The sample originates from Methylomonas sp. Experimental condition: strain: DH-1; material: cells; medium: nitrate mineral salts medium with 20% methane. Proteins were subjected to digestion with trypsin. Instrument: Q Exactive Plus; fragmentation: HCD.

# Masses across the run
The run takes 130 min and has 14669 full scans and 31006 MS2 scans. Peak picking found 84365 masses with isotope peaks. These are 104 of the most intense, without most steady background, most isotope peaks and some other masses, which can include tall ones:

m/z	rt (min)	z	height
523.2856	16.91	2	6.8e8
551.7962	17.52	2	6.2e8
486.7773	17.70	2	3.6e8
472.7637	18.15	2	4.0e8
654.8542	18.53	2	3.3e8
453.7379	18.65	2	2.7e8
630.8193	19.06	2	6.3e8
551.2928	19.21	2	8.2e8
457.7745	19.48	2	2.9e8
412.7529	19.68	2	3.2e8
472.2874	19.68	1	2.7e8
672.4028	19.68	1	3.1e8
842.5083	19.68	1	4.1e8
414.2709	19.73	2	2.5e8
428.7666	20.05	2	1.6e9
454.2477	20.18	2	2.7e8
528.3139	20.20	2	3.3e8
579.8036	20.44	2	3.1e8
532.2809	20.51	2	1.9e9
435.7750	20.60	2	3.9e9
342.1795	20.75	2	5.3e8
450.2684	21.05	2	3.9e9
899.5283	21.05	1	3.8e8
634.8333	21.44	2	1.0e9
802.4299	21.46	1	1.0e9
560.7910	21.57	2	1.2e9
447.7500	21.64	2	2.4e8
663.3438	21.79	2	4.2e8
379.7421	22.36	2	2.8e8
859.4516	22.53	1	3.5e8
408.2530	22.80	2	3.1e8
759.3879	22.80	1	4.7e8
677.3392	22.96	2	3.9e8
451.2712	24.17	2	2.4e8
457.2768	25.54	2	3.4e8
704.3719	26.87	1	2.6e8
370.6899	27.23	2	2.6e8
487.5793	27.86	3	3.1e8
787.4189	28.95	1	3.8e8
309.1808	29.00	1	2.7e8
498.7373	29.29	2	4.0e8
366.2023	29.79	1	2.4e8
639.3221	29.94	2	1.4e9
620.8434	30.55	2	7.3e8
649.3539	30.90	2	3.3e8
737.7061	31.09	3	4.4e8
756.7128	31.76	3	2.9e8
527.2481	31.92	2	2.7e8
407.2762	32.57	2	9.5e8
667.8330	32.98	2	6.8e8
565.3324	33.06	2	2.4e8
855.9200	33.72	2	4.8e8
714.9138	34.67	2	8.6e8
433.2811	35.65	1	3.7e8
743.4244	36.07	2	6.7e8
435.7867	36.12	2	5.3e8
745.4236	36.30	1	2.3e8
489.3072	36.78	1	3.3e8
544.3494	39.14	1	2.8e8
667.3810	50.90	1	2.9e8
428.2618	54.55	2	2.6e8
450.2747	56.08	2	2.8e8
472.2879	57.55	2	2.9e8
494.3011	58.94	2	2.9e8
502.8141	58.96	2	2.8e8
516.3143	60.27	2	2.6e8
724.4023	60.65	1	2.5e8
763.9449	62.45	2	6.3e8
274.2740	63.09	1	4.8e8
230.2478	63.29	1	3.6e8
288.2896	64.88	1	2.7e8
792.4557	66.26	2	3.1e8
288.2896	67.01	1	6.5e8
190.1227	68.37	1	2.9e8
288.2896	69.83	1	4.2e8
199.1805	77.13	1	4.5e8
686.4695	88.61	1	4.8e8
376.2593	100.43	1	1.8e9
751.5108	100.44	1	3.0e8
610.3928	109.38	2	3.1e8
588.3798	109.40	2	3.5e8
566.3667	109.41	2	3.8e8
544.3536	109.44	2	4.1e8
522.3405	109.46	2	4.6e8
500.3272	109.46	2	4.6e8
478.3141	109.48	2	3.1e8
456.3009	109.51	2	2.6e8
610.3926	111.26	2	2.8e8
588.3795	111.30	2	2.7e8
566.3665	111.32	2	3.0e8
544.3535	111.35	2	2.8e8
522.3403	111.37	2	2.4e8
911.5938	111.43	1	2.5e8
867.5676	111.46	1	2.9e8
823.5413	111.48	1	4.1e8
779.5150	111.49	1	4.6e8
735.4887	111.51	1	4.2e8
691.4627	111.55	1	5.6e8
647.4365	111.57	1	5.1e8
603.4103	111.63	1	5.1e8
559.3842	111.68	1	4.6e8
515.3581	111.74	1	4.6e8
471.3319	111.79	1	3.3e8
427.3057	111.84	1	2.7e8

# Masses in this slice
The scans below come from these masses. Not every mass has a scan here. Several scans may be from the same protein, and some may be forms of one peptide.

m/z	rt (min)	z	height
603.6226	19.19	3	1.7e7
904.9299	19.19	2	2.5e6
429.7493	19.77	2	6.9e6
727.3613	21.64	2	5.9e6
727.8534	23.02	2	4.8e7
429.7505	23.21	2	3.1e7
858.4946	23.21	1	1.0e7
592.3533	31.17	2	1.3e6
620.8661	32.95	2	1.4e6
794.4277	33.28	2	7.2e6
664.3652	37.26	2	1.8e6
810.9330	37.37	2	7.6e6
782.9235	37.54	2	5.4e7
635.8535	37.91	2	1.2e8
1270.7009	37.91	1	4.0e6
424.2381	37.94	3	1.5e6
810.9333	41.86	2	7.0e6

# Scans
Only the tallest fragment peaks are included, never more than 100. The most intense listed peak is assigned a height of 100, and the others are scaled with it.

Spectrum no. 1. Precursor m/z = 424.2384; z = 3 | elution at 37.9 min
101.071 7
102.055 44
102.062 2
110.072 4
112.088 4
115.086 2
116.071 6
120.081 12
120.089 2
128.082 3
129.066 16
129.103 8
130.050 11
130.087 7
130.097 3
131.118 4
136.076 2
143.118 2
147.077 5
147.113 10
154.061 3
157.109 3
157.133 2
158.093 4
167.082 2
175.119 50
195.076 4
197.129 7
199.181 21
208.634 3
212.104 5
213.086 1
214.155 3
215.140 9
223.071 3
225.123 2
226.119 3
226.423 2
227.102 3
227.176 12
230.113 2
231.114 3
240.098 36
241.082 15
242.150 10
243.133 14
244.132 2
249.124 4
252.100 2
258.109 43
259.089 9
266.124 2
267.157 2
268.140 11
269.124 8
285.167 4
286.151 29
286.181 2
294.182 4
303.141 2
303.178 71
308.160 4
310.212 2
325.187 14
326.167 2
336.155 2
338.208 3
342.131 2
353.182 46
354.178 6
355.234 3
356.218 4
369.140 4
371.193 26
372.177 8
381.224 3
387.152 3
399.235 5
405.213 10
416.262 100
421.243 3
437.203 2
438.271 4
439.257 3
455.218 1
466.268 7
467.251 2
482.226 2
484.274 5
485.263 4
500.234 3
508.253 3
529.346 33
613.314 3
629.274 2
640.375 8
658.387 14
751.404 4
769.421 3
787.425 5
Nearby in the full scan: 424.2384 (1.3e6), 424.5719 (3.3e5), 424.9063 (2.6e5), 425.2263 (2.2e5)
Ion assignments:
| m/z | ion |
|---|---|
| 101.071 | imm. Q |
| 102.055 | a1 |
| 112.088 | imm. R-NH3 |
| 157.109 | y1-H2O |
| 158.093 | y1-NH3 |
| 175.119 | y1 |
| 199.181 | int(LL-CO) |
| 208.634 | y3^2 |
| 214.155 | int(QL-CO) |
| 215.140 | int(LE-CO) |
| 225.123 | int(LE-H2O) |
| 227.176 | int(LL) |
| 230.113 | a2 |
| 240.098 | b2-H2O |
| 241.082 | b2-NH3 |
| 242.150 | int(QL) |
| 243.133 | int(LE) |
| 258.109 | b2 |
| 285.167 | y2-H2O |
| 286.151 | y2-NH3 |
| 303.178 | y2 |
| 338.208 | int(LLE-H2O) |
| 353.182 | b3-H2O |
| 355.234 | int(QLL) |
| 356.218 | int(LLE) |
| 371.193 | b3 |
| 372.177 | int(LEE) |
| 381.224 | y9^3 |
| 399.235 | y3-NH3 |
| 416.262 | y3 |
| 466.268 | b4-H2O |
| 467.251 | b4-NH3 |
| 484.274 | b4 |
| 485.263 | int(LLEE) |
| 529.346 | y4 |
| 613.314 | b5 |
| 640.375 | y5-H2O |
| 658.387 | y5 |
| 769.421 | y6-H2O |
| 787.425 | y6 |
Candidate sequences: {"EQLLEELIQR": "firm"}
Protein: peptidylprolyl isomerase (A1356_08825, A0A291IN19, Methylomonas koyamae)

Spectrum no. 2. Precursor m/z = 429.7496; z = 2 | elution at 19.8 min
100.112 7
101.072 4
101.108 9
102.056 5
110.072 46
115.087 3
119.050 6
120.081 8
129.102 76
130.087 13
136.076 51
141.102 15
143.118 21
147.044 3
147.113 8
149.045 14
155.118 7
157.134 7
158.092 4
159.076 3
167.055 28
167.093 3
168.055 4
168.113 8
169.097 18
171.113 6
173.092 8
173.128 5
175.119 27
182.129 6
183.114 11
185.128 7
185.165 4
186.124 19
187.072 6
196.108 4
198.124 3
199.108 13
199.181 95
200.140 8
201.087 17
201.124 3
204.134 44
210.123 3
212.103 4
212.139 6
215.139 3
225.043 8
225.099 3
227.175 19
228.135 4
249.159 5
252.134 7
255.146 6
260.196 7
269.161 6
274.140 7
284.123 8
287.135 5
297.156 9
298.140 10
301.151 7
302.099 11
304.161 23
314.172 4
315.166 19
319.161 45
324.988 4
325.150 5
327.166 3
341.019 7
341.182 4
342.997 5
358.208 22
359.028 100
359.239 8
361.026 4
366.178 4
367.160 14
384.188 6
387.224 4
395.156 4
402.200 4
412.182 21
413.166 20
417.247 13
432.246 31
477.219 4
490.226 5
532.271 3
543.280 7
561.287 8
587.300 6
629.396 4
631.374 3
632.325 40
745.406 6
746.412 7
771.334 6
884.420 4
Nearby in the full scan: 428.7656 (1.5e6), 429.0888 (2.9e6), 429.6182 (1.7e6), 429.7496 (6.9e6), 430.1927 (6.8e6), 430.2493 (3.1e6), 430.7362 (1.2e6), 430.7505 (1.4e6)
Ion assignments:
| m/z | ion |
|---|---|
| 101.108 | imm. K |
| 102.056 | imm. E |
| 129.102 | y1-H2O |
| 130.087 | y1-NH3 |
| 147.113 | y1 |
| 199.181 | a2 |
| 227.175 | b2 |
| 301.151 | y2-H2O |
| 314.172 | int(IAE) |
| 319.161 | y2 |
| 432.246 | y3 |
| 543.280 | y4-H2O |
| 561.287 | y4 |
| 632.325 | y5 |
| 745.406 | y6 |
Candidate sequences: {"LIAELD(cam)K": "fair"}
Protein: peptidylprolyl isomerase (A1356_08825, A0A291IN19, Methylomonas koyamae), if the peptide is right

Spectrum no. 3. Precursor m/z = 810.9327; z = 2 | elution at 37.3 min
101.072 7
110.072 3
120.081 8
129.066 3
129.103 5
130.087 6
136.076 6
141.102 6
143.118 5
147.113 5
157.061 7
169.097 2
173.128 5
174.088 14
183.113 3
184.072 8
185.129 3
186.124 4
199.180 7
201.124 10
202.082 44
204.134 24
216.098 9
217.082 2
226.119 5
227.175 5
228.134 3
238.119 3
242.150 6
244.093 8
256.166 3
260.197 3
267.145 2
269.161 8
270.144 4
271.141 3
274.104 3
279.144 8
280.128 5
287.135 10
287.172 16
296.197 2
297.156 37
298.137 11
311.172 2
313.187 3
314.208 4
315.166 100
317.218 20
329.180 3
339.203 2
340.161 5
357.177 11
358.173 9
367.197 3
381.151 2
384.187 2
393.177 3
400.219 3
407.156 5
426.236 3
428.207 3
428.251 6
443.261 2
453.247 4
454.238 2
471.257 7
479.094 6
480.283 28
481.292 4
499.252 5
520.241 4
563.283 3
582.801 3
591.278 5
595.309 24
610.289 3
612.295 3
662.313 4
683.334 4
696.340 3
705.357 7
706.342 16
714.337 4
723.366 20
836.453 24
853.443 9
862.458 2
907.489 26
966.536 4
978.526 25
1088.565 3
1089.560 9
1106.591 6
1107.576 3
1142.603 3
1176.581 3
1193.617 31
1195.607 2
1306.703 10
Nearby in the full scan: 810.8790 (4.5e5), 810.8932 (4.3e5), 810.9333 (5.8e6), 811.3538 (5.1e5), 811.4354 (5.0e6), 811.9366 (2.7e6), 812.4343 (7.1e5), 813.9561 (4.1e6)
Ion assignments:
| m/z | ion |
|---|---|
| 101.072 | imm. Q |
| 136.076 | imm. Y |
| 173.128 | int(SL-CO) |
| 174.088 | a2 |
| 183.113 | int(SL-H2O) |
| 184.072 | b2-H2O |
| 185.129 | int(AL) |
| 186.124 | y1-H2O |
| 199.180 | int(LL-CO) |
| 201.124 | int(SL) |
| 202.082 | b2 |
| 204.134 | y1 |
| 216.098 | int(SQ) |
| 227.175 | int(LL) |
| 242.150 | int(LQ) |
| 244.093 | int(QD) |
| 256.166 | int(AAL) |
| 271.141 | int(QAA) |
| 287.135 | int(SQA) |
| 287.172 | a3 |
| 296.197 | int(SLL-H2O) |
| 297.156 | b3-H2O |
| 298.137 | b3-NH3 |
| 311.172 | int(LSQ-H2O) |
| 313.187 | int(ALQ) |
| 314.208 | int(SLL) |
| 315.166 | b3 |
| 317.218 | y2 |
| 329.180 | int(LSQ) |
| 357.177 | int(LQD) |
| 358.173 | int(SQAA) |
| 400.219 | int(LSQA) |
| 407.156 | int(QDY) |
| 428.251 | b4 |
| 480.283 | y3 |
| 520.241 | int(LQDY) |
| 595.309 | y4 |
| 705.357 | y5-H2O |
| 706.342 | y5-NH3 |
| 723.366 | y5 |
| 836.453 | y6 |
| 907.489 | y7 |
| 978.526 | y8 |
| 1088.565 | y9-H2O |
| 1089.560 | y9-NH3 |
| 1106.591 | y9 |
| 1176.581 | y10-NH3 |
| 1193.617 | y10 |
| 1306.703 | y11 |
Candidate sequences: {"NSLLSQAALQDYLK(cam)": "speculative", "NSLLSQAALQD(cam)YLK": "speculative"}
Protein: peptidylprolyl isomerase (A1356_08825, A0A291IN19, Methylomonas koyamae), if the peptide is right

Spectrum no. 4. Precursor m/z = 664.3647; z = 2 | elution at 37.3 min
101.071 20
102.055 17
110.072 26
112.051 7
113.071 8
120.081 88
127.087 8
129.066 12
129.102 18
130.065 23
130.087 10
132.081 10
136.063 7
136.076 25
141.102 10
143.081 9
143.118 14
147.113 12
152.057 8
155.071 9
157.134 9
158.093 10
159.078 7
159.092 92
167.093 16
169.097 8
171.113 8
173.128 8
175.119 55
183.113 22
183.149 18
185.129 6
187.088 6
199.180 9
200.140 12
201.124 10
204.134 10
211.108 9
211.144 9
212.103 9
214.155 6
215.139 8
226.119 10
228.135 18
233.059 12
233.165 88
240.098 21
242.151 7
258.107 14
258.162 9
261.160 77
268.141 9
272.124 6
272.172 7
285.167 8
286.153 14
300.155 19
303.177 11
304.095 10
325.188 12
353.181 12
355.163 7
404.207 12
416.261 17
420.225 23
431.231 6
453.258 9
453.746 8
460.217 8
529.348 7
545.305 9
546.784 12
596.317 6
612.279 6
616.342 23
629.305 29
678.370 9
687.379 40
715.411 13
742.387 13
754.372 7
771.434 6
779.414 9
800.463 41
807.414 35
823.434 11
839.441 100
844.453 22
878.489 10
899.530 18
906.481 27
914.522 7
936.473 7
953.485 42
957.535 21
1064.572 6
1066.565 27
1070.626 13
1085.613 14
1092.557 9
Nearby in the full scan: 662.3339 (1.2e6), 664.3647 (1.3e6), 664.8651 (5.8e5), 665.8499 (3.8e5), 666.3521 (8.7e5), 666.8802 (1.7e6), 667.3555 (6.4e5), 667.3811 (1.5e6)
Ion assignments:
| m/z | ion |
|---|---|
| 101.071 | imm. Q |
| 102.055 | a1 |
| 158.093 | y1-NH3 |
| 175.119 | y1 |
| 240.098 | b2-H2O |
| 258.107 | b2 |
| 285.167 | y2-H2O |
| 286.153 | y2-NH3 |
| 303.177 | y2 |
| 353.181 | b3-H2O |
| 416.261 | y3 |
| 529.348 | y4 |
| 715.411 | y5 |
| 844.453 | y6 |
| 957.535 | y7 |
| 1070.626 | y8 |
Candidate sequences: {"EQLLEE(cam)LIQR": "tentative"}
Protein: peptidylprolyl isomerase (A1356_08825, A0A291IN19, Methylomonas koyamae), if the peptide is right

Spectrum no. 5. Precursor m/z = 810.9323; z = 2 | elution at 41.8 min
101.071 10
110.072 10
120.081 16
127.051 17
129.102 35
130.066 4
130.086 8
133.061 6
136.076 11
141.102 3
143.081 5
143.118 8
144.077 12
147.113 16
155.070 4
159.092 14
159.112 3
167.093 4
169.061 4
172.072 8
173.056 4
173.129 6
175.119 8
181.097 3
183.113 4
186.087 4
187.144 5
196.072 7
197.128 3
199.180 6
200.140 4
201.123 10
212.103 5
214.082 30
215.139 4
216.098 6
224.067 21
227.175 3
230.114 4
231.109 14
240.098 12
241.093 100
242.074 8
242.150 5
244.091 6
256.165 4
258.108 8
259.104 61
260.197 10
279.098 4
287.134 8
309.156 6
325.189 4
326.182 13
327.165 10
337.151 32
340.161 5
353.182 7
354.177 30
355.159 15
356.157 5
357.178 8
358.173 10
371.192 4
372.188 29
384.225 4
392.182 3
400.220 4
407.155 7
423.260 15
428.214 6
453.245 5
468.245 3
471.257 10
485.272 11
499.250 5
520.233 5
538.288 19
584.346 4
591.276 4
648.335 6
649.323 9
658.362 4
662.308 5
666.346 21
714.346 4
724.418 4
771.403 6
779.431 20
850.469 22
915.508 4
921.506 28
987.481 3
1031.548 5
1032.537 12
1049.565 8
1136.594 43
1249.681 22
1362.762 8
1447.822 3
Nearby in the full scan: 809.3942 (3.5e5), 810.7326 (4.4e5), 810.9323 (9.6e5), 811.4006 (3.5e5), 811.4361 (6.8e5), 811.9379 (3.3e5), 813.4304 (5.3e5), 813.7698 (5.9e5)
Ion assignments:
| m/z | ion |
|---|---|
| 101.071 | imm. Q |
| 129.102 | y1-H2O |
| 130.086 | y1-NH3 |
| 136.076 | imm. Y |
| 143.081 | int(AA) |
| 144.077 | a1 |
| 147.113 | y1 |
| 172.072 | b1 |
| 173.129 | int(SL-CO) |
| 183.113 | int(SL-H2O) |
| 199.180 | int(LL-CO) |
| 201.123 | int(SL) |
| 216.098 | int(SQ) |
| 227.175 | int(LL) |
| 231.109 | a2 |
| 241.093 | b2-H2O |
| 242.074 | b2-NH3 |
| 242.150 | int(LQ) |
| 244.091 | int(QD) |
| 256.165 | int(AAL) |
| 259.104 | b2 |
| 260.197 | y2 |
| 279.098 | int(DY) |
| 287.134 | int(SQA) |
| 354.177 | b3-H2O |
| 355.159 | b3-NH3 |
| 357.178 | int(LQD) |
| 358.173 | int(SQAA) |
| 372.188 | b3 |
| 384.225 | int(QAAL) |
| 392.182 | int(DYL) |
| 400.220 | int(LSQA) |
| 407.155 | int(QDY) |
| 423.260 | y3 |
| 428.214 | int(ALQD) |
| 468.245 | b4-NH3 |
| 485.272 | b4 |
| 538.288 | y4 |
| 648.335 | y5-H2O |
| 649.323 | y5-NH3 |
| 666.346 | y5 |
| 771.403 | b7 |
| 779.431 | y6 |
| 850.469 | y7 |
| 921.506 | y8 |
| 1031.548 | y9-H2O |
| 1032.537 | y9-NH3 |
| 1049.565 | y9 |
| 1136.594 | y10 |
| 1249.681 | y11 |
| 1362.762 | y12 |
Candidate sequences: {"(cam)-NSLLSQAALQDYLK": "good"}
Protein: peptidylprolyl isomerase (A1356_08825, A0A291IN19, Methylomonas koyamae)

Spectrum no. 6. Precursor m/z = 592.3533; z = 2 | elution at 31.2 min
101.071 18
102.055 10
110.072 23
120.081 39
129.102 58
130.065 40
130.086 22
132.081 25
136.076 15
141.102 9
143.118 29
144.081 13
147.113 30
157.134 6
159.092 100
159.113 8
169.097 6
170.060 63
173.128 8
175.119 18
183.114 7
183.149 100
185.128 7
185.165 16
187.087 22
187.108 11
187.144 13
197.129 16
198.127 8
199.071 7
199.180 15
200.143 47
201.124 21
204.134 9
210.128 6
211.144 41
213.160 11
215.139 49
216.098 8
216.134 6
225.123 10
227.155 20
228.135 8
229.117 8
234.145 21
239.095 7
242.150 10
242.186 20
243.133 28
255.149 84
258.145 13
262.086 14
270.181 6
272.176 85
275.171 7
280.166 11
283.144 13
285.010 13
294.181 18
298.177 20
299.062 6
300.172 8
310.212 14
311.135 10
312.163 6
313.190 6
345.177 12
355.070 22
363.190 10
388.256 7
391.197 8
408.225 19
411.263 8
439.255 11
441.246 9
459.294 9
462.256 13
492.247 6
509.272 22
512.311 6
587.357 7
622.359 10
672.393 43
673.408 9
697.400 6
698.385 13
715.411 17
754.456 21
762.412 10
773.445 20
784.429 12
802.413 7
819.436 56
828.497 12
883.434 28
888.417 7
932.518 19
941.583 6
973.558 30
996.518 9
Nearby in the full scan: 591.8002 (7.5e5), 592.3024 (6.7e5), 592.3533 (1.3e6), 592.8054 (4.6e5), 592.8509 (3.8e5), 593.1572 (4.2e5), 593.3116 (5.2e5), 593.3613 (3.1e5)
Ion assignments:
| m/z | ion |
|---|---|
| 101.071 | imm. Q |
| 102.055 | a1 |
| 129.102 | y1-H2O |
| 130.086 | y1-NH3 |
| 147.113 | y1 |
| 215.139 | a2 |
| 225.123 | b2-H2O |
| 243.133 | b2 |
| 258.145 | y2-NH3 |
| 275.171 | y2 |
| 294.181 | y5^2 |
| 388.256 | y3 |
| 459.294 | y4 |
| 587.357 | y5 |
| 698.385 | y6-NH3 |
| 715.411 | y6 |
| 828.497 | y7 |
| 941.583 | y8 |
Candidate sequences: {"ELLIQQALQK": "good"}
Protein: peptidylprolyl isomerase (A1356_08825, A0A291IN19, Methylomonas koyamae)
Another precursor seems to contribute: PLSLTPLVESK, charge 2, m/z 592.35; its peaks: b2 211.144, y2 234.145, b3 298.177, y3 363.190, b4 411.263, y4 462.256, b5 512.311, y6 672.393, y7 773.445, y9 973.558

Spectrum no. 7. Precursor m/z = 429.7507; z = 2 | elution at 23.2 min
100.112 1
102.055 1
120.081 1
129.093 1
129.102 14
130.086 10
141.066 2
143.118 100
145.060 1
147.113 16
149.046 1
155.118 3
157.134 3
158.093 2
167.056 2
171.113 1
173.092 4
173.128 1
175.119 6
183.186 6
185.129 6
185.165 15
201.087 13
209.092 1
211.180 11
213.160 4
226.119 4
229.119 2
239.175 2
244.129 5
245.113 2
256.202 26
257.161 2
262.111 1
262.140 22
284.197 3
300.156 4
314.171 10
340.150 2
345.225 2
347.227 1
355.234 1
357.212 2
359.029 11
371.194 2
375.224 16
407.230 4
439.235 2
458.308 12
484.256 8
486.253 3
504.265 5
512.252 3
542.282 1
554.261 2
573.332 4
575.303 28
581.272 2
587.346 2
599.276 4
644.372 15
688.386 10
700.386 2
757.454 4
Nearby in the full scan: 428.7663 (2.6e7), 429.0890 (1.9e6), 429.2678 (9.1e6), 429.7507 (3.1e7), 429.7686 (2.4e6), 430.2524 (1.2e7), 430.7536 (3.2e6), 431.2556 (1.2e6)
Ion assignments:
| m/z | ion |
|---|---|
| 102.055 | imm. E |
| 129.102 | y1-H2O |
| 130.086 | y1-NH3 |
| 143.118 | a1 |
| 147.113 | y1 |
| 157.134 | int(IA-CO) |
| 171.113 | b1 |
| 173.092 | int(AE-CO) |
| 185.129 | int(IA) |
| 201.087 | int(AE) |
| 229.119 | int(LD) |
| 244.129 | y2-H2O |
| 245.113 | y2-NH3 |
| 256.202 | a2 |
| 262.140 | y2 |
| 284.197 | b2 |
| 314.171 | int(IAE) |
| 355.234 | b3 |
| 357.212 | y3-H2O |
| 375.224 | y3 |
| 486.253 | y4-H2O |
| 504.265 | y4 |
| 575.303 | y5 |
| 688.386 | y6 |
Candidate sequences: {"(cam)-LIAELDK": "good"}
Protein: peptidylprolyl isomerase (A1356_08825, A0A291IN19, Methylomonas koyamae)

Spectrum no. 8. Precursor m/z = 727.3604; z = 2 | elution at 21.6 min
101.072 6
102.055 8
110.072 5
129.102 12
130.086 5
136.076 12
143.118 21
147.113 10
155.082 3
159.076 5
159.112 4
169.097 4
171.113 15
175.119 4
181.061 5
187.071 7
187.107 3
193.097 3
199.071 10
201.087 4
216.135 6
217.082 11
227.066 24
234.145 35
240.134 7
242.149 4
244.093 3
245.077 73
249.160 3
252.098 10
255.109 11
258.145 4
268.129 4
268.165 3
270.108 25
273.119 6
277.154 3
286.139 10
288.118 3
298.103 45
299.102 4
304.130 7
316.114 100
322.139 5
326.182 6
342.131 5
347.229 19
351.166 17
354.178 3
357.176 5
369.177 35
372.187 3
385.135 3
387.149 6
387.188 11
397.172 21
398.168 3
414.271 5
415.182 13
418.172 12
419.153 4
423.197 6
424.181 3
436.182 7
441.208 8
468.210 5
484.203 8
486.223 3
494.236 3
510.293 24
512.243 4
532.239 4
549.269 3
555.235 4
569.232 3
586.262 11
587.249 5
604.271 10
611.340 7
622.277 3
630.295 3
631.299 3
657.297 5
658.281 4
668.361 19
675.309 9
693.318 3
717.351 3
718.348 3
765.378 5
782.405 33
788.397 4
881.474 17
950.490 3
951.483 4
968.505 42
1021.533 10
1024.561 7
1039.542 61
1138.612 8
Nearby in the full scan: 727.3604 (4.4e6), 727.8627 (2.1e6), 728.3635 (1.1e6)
Ion assignments:
| m/z | ion |
|---|---|
| 102.055 | a1 |
| 129.102 | y1-H2O |
| 130.086 | y1-NH3 |
| 136.076 | imm. Y |
| 143.118 | int(AV-CO) |
| 147.113 | y1 |
| 159.076 | int(AS) |
| 159.112 | int(SV-CO) |
| 169.097 | int(SV-H2O) |
| 171.113 | int(AV) |
| 187.071 | int(DA) |
| 187.107 | int(SV) |
| 216.135 | y2-H2O |
| 217.082 | a2 |
| 227.066 | b2-H2O |
| 234.145 | y2 |
| 240.134 | int(VAS-H2O) |
| 242.149 | int(AVA) |
| 245.077 | b2 |
| 249.160 | int(YI-CO) |
| 255.109 | int(NGT-H2O) |
| 258.145 | int(VAS) |
| 273.119 | int(NGT) |
| 277.154 | int(YI) |
| 286.139 | int(DAV) |
| 288.118 | a3 |
| 298.103 | b3-H2O |
| 304.130 | int(GTY-H2O) |
| 316.114 | b3 |
| 322.139 | int(GTY) |
| 347.229 | y3 |
| 357.176 | int(DAVA) |
| 372.187 | int(ASVN) |
| 387.188 | a4 |
| 397.172 | b4-H2O |
| 415.182 | b4 |
| 436.182 | int(NGTY) |
| 468.210 | b5-H2O |
| 486.223 | b5 |
| 510.293 | y4 |
| 555.235 | b6-H2O |
| 611.340 | y5 |
| 668.361 | y6 |
| 765.378 | y7-NH3 |
| 782.405 | y7 |
| 881.474 | y8 |
| 950.490 | y9-H2O |
| 951.483 | y9-NH3 |
| 968.505 | y9 |
| 1021.533 | y10-H2O |
| 1039.542 | y10 |
| 1138.612 | y11 |
Candidate sequences: {"EDAVASVNGTYISK": "firm"}
Protein: peptidylprolyl isomerase (A1356_08825, A0A291IN19, Methylomonas koyamae)

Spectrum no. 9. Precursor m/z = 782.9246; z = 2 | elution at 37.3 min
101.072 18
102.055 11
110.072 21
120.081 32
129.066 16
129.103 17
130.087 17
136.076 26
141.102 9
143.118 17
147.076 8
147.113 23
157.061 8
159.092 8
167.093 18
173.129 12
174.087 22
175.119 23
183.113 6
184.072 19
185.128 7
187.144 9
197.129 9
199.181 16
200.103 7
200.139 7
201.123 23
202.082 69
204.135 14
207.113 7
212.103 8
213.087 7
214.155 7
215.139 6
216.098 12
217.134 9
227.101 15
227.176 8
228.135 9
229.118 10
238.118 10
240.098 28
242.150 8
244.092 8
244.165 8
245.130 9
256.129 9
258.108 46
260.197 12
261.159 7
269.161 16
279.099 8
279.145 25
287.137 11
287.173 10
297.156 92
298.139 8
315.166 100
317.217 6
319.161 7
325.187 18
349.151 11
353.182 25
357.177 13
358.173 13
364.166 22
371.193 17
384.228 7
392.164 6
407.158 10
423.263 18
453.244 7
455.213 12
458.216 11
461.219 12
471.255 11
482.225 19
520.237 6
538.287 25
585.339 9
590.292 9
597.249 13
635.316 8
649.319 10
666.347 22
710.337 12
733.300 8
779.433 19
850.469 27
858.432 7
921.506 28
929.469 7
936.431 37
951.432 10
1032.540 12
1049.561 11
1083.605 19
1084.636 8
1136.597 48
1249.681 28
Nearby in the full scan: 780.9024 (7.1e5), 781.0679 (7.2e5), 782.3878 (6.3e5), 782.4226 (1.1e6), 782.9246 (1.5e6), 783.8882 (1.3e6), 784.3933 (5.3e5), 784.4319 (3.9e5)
Ion assignments:
| m/z | ion |
|---|---|
| 101.072 | imm. Q |
| 129.103 | y1-H2O |
| 130.087 | y1-NH3 |
| 136.076 | imm. Y |
| 147.113 | y1 |
| 174.087 | a2 |
| 184.072 | b2-H2O |
| 202.082 | b2 |
| 260.197 | y2 |
| 287.137 | int(SQA) |
| 287.173 | a3 |
| 297.156 | b3-H2O |
| 298.139 | b3-NH3 |
| 315.166 | b3 |
| 357.177 | int(LQD) |
| 358.173 | int(SQAA) |
| 407.158 | int(QDY) |
| 423.263 | y3 |
| 520.237 | int(LQDY) |
| 538.287 | y4 |
| 649.319 | y5-NH3 |
| 666.347 | y5 |
| 779.433 | y6 |
| 850.469 | y7 |
| 921.506 | y8 |
| 1032.540 | y9-NH3 |
| 1049.561 | y9 |
| 1136.597 | y10 |
| 1249.681 | y11 |
Candidate sequences: {"NSLLSQAALQDYLK as its M+1 isotope": "firm"}
Protein: peptidylprolyl isomerase (A1356_08825, A0A291IN19, Methylomonas koyamae)

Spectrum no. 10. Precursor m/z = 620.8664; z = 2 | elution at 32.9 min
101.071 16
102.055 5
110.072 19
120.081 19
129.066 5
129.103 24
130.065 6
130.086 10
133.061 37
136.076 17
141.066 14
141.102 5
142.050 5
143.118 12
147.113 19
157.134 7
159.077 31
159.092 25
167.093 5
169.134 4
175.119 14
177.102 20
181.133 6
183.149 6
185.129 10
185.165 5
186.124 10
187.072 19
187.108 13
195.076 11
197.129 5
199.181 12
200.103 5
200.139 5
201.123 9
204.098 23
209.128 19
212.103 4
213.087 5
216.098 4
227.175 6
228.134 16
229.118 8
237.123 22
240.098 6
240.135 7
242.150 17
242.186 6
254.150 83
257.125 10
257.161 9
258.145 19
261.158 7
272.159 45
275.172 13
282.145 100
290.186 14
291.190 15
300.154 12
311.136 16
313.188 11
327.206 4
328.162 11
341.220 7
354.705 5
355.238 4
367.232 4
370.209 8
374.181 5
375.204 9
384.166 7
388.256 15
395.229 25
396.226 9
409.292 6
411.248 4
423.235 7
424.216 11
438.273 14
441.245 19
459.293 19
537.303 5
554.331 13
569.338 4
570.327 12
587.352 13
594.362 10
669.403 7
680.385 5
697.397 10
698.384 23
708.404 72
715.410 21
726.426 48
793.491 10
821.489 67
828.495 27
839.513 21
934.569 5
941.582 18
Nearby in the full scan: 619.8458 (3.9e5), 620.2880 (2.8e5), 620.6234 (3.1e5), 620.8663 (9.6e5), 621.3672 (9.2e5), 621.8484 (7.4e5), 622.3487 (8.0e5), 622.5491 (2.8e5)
Against scan 6, the neutral mass is about 57.03 Da heavier. The peaks in common include that scan's y1, y2, y3, y4, y5, y6, y7 and y8. Shifted by that mass: that scan's b2 to 300.154.
Ion assignments:
| m/z | ion |
|---|---|
| 101.071 | imm. Q |
| 102.055 | imm. E |
| 129.103 | y1-H2O |
| 130.086 | y1-NH3 |
| 147.113 | y1 |
| 159.077 | a1 |
| 187.072 | b1 |
| 257.161 | y2-H2O |
| 258.145 | y2-NH3 |
| 272.159 | a2 |
| 275.172 | y2 |
| 282.145 | b2-H2O |
| 300.154 | b2 |
| 313.188 | int(QAL) |
| 328.162 | int(QQA) |
| 370.209 | int(IQQ) |
| 388.256 | y3 |
| 395.229 | b3-H2O |
| 441.245 | int(IQQA) |
| 459.293 | y4 |
| 570.327 | y5-NH3 |
| 587.352 | y5 |
| 698.384 | y6-NH3 |
| 715.410 | y6 |
| 828.495 | y7 |
| 941.582 | y8 |
Candidate sequences: {"(cam)-ELLIQQALQK": "fair", "E(cam)LLIQQALQK": "speculative"}
Protein: peptidylprolyl isomerase (A1356_08825, A0A291IN19, Methylomonas koyamae)

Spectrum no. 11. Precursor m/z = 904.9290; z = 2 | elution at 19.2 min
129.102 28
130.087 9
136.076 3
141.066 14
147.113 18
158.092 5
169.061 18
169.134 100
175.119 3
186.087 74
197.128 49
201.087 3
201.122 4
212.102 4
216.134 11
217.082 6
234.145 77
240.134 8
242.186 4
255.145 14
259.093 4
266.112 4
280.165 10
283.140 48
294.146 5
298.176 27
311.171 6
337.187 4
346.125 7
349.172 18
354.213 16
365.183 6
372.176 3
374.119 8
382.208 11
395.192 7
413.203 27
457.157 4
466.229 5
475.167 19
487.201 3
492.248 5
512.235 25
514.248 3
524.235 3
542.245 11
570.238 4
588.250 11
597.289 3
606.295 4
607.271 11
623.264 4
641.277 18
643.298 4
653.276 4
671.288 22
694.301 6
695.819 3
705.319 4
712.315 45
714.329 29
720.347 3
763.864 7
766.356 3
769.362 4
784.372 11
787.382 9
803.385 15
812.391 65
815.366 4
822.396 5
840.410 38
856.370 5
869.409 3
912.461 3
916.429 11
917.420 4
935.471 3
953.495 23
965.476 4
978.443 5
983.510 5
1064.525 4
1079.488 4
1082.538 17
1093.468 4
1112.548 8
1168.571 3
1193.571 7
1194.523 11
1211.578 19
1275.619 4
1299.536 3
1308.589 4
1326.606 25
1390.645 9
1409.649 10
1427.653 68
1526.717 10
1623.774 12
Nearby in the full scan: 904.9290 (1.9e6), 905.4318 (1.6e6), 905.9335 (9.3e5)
Ion assignments:
| m/z | ion |
|---|---|
| 129.102 | y1-H2O |
| 130.087 | y1-NH3 |
| 136.076 | imm. Y |
| 147.113 | y1 |
| 158.092 | a2 |
| 169.061 | b2-NH3 |
| 169.134 | int(PV-CO) |
| 186.087 | b2 |
| 197.128 | int(PV) |
| 201.087 | int(AE) |
| 201.122 | int(VT) |
| 212.102 | int(NP) |
| 216.134 | y2-H2O |
| 217.082 | int(TD) |
| 234.145 | y2 |
| 242.186 | int(IK) |
| 255.145 | a3 |
| 259.093 | int(EE) |
| 266.112 | b3-NH3 |
| 280.165 | int(PVT-H2O) |
| 283.140 | b3 |
| 298.176 | int(PVT) |
| 311.171 | int(NPV) |
| 346.125 | int(TDE) |
| 349.172 | y3 |
| 354.213 | a4 |
| 365.183 | b4-NH3 |
| 372.176 | int(EEI) |
| 374.119 | int(DEE) |
| 382.208 | b4 |
| 413.203 | int(PVTD) |
| 466.229 | b5-NH3 |
| 475.167 | int(TDEE) |
| 487.201 | int(DEEI) |
| 492.248 | int(KAEY) |
| 512.235 | y4 |
| 542.245 | int(PVTDE) |
| 597.289 | y10-H2O^2 |
| 606.295 | y10^2 |
| 623.264 | y5-H2O |
| 641.277 | y5 |
| 671.288 | int(PVTDEE) |
| 694.301 | y6-H2O |
| 705.319 | y12-H2O^2 |
| 712.315 | y6 |
| 714.329 | y12^2 |
| 763.864 | y13^2 |
| 803.385 | y14-H2O^2 |
| 812.391 | y14^2 |
| 822.396 | y7-H2O |
| 840.410 | y7 |
| 856.370 | b8 |
| 869.409 | y15^2 |
| 953.495 | y8 |
| 1064.525 | y9-H2O |
| 1082.538 | y9 |
| 1193.571 | y10-H2O |
| 1211.578 | y10 |
| 1308.589 | y11-H2O |
| 1326.606 | y11 |
| 1409.649 | y12-H2O |
| 1427.653 | y12 |
| 1526.717 | y13 |
| 1623.774 | y14 |
Candidate sequences: {"ANPVTDEEIKAEYDSK": "firm"}
Protein: peptidylprolyl isomerase (A1356_08825, A0A291IN19, Methylomonas koyamae)

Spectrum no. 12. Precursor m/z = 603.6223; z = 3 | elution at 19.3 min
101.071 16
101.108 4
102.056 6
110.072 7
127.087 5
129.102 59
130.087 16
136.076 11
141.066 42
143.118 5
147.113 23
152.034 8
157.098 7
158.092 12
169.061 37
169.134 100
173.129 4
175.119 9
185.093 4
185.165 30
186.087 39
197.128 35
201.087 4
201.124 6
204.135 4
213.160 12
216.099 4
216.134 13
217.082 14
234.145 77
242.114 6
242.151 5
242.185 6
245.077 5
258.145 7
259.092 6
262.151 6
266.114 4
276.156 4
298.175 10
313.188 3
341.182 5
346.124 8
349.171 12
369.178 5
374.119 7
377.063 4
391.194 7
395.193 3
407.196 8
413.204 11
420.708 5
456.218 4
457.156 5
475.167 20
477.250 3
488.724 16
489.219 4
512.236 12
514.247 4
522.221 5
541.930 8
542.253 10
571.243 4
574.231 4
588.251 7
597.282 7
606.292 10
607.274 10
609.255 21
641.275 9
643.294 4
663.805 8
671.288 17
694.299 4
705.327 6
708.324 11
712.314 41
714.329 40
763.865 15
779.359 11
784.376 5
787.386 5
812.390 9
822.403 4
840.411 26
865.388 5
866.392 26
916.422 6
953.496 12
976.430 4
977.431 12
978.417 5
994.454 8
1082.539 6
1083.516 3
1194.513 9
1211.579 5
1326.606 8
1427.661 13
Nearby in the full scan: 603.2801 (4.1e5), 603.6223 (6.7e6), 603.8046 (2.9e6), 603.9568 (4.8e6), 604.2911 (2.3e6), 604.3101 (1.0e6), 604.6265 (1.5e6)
Same neutral mass as scan 11, in a different charge state and at about the same time. Recurring here: scan 11's y9, y10, y10^2, y11, y12, y12^2, y13^2 and y14^2.
Ion assignments:
| m/z | ion |
|---|---|
| 101.108 | imm. K |
| 102.056 | imm. E |
| 129.102 | y1-H2O |
| 130.087 | y1-NH3 |
| 136.076 | imm. Y |
| 147.113 | y1 |
| 158.092 | a2 |
| 169.061 | b2-NH3 |
| 169.134 | int(PV-CO) |
| 173.129 | int(VT-CO) |
| 186.087 | b2 |
| 197.128 | int(PV) |
| 201.087 | int(AE) |
| 201.124 | int(VT) |
| 216.134 | y2-H2O |
| 217.082 | int(TD) |
| 234.145 | y2 |
| 242.185 | int(IK) |
| 245.077 | int(DE) |
| 259.092 | int(EE) |
| 266.114 | b3-NH3 |
| 298.175 | int(PVT) |
| 346.124 | int(TDE) |
| 349.171 | y3 |
| 374.119 | int(DEE) |
| 413.204 | int(PVTD) |
| 420.708 | y7^2 |
| 475.167 | int(TDEE) |
| 477.250 | y8^2 |
| 512.236 | y4 |
| 541.930 | y14^3 |
| 597.282 | y10-H2O^2 |
| 606.292 | y10^2 |
| 641.275 | y5 |
| 663.805 | y11^2 |
| 671.288 | int(PVTDEE) |
| 694.299 | y6-H2O |
| 705.327 | y12-H2O^2 |
| 712.314 | y6 |
| 714.329 | y12^2 |
| 763.865 | y13^2 |
| 779.359 | b14-H2O^2 |
| 812.390 | y14^2 |
| 822.403 | y7-H2O |
| 840.411 | y7 |
| 953.496 | y8 |
| 1082.539 | y9 |
| 1211.579 | y10 |
| 1326.606 | y11 |
| 1427.661 | y12 |
Candidate sequences: {"ANPVTDEEIKAEYDSK": "firm"}
Protein: peptidylprolyl isomerase (A1356_08825, A0A291IN19, Methylomonas koyamae)

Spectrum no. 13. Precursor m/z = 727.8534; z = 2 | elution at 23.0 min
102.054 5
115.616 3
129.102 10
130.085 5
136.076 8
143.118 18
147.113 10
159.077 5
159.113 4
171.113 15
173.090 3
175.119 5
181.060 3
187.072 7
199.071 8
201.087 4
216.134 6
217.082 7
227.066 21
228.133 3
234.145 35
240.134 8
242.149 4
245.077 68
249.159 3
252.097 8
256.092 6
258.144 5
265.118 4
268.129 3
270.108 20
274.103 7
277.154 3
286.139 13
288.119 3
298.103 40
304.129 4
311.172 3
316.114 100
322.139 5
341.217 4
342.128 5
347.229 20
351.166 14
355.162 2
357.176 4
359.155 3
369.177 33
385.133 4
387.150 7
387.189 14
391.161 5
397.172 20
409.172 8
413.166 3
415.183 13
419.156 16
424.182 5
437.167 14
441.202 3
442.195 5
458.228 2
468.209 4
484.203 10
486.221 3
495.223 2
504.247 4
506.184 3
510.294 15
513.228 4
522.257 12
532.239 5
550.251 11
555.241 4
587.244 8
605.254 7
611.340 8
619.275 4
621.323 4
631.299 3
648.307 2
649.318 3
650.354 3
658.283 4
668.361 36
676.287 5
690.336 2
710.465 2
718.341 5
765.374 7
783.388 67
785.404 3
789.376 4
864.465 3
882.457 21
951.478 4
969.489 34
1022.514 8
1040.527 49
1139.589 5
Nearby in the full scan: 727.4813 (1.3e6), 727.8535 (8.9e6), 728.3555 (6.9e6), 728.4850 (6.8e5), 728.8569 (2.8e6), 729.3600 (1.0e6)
Against scan 8, the neutral mass is about 0.99 Da heavier. The peaks in common include scan 8's b4, b5, y1, y2, y3, y4, y5 and y6. Moved by the same mass: scan 8's y7 to 783.388, y8 to 882.457, y9 to 969.489, y10 to 1040.527, y11 to 1139.589.
Ion assignments:
| m/z | ion |
|---|---|
| 102.054 | a1 |
| 129.102 | y1-H2O |
| 130.085 | y1-NH3 |
| 136.076 | imm. Y |
| 143.118 | int(AV-CO) |
| 147.113 | y1 |
| 159.077 | int(AS) |
| 171.113 | int(AV) |
| 187.072 | int(DA) |
| 216.134 | y2-H2O |
| 217.082 | a2 |
| 227.066 | b2-H2O |
| 234.145 | y2 |
| 240.134 | int(VAS-H2O) |
| 242.149 | int(AVA) |
| 245.077 | b2 |
| 249.159 | int(YI-CO) |
| 256.092 | int(N(deam)GT-H2O) |
| 258.144 | int(VAS) |
| 265.118 | int(TY) |
| 274.103 | int(N(deam)GT) |
| 277.154 | int(YI) |
| 286.139 | int(DAV) |
| 288.119 | a3 |
| 298.103 | b3-H2O |
| 304.129 | int(GTY-H2O) |
| 316.114 | b3 |
| 322.139 | int(GTY) |
| 347.229 | y3 |
| 357.176 | int(DAVA) |
| 359.155 | int(SVN(deam)G) |
| 387.189 | a4 |
| 397.172 | b4-H2O |
| 415.183 | b4 |
| 437.167 | int(N(deam)GTY) |
| 458.228 | a5 |
| 468.209 | b5-H2O |
| 486.221 | b5 |
| 510.294 | y4 |
| 555.241 | b6-H2O |
| 611.340 | y5 |
| 650.354 | y6-H2O |
| 668.361 | y6 |
| 765.374 | y7-H2O |
| 783.388 | y7 |
| 882.457 | y8 |
| 951.478 | y9-H2O |
| 969.489 | y9 |
| 1022.514 | y10-H2O |
| 1040.527 | y10 |
| 1139.589 | y11 |
Candidate sequences: {"EDAVASVN(deam)GTYISK": "firm"}
Protein: peptidylprolyl isomerase (A1356_08825, A0A291IN19, Methylomonas koyamae)

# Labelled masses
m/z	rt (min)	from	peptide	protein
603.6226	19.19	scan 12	ANPVTDEEIKAEYDSK	peptidylprolyl isomerase (A0A291IN19)
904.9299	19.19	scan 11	ANPVTDEEIKAEYDSK	peptidylprolyl isomerase (A0A291IN19)
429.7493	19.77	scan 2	LIAELD(cam)K (uncertain)	peptidylprolyl isomerase (A0A291IN19), if the peptide is right
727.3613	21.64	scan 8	EDAVASVNGTYISK	peptidylprolyl isomerase (A0A291IN19)
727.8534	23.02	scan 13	EDAVASVN(deam)GTYISK	peptidylprolyl isomerase (A0A291IN19)
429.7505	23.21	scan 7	(cam)-LIAELDK	peptidylprolyl isomerase (A0A291IN19)
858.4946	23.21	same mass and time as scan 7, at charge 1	(cam)-LIAELDK	peptidylprolyl isomerase (A0A291IN19)
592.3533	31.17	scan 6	ELLIQQALQK	peptidylprolyl isomerase (A0A291IN19)
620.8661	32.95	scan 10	(cam)-ELLIQQALQK (site uncertain)	peptidylprolyl isomerase (A0A291IN19)
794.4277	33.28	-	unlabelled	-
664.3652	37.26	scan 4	EQLLEE(cam)LIQR (only a guess)	peptidylprolyl isomerase (A0A291IN19), if the peptide is right
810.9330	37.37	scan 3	NSLLSQAALQDYLK(cam) (only a guess)	peptidylprolyl isomerase (A0A291IN19), if the peptide is right
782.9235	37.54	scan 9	NSLLSQAALQDYLK as its M+1 isotope	peptidylprolyl isomerase (A0A291IN19)
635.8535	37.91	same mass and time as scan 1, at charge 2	EQLLEELIQR	peptidylprolyl isomerase (A0A291IN19)
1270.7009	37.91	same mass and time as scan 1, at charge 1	EQLLEELIQR	peptidylprolyl isomerase (A0A291IN19)
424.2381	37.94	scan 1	EQLLEELIQR	peptidylprolyl isomerase (A0A291IN19)
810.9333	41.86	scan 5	(cam)-NSLLSQAALQDYLK	peptidylprolyl isomerase (A0A291IN19)

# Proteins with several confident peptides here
- Scans 1, 5, 6, 7, 8, 9, 10, 11, 12 and 13: 6 peptides of peptidylprolyl isomerase (A1356_08825, A0A291IN19, Methylomonas koyamae). These scans cover residues 37-50, 72-91, 108-137 and 161-167 of its 332 residues. Scans 2, 3 and 4 may belong here too.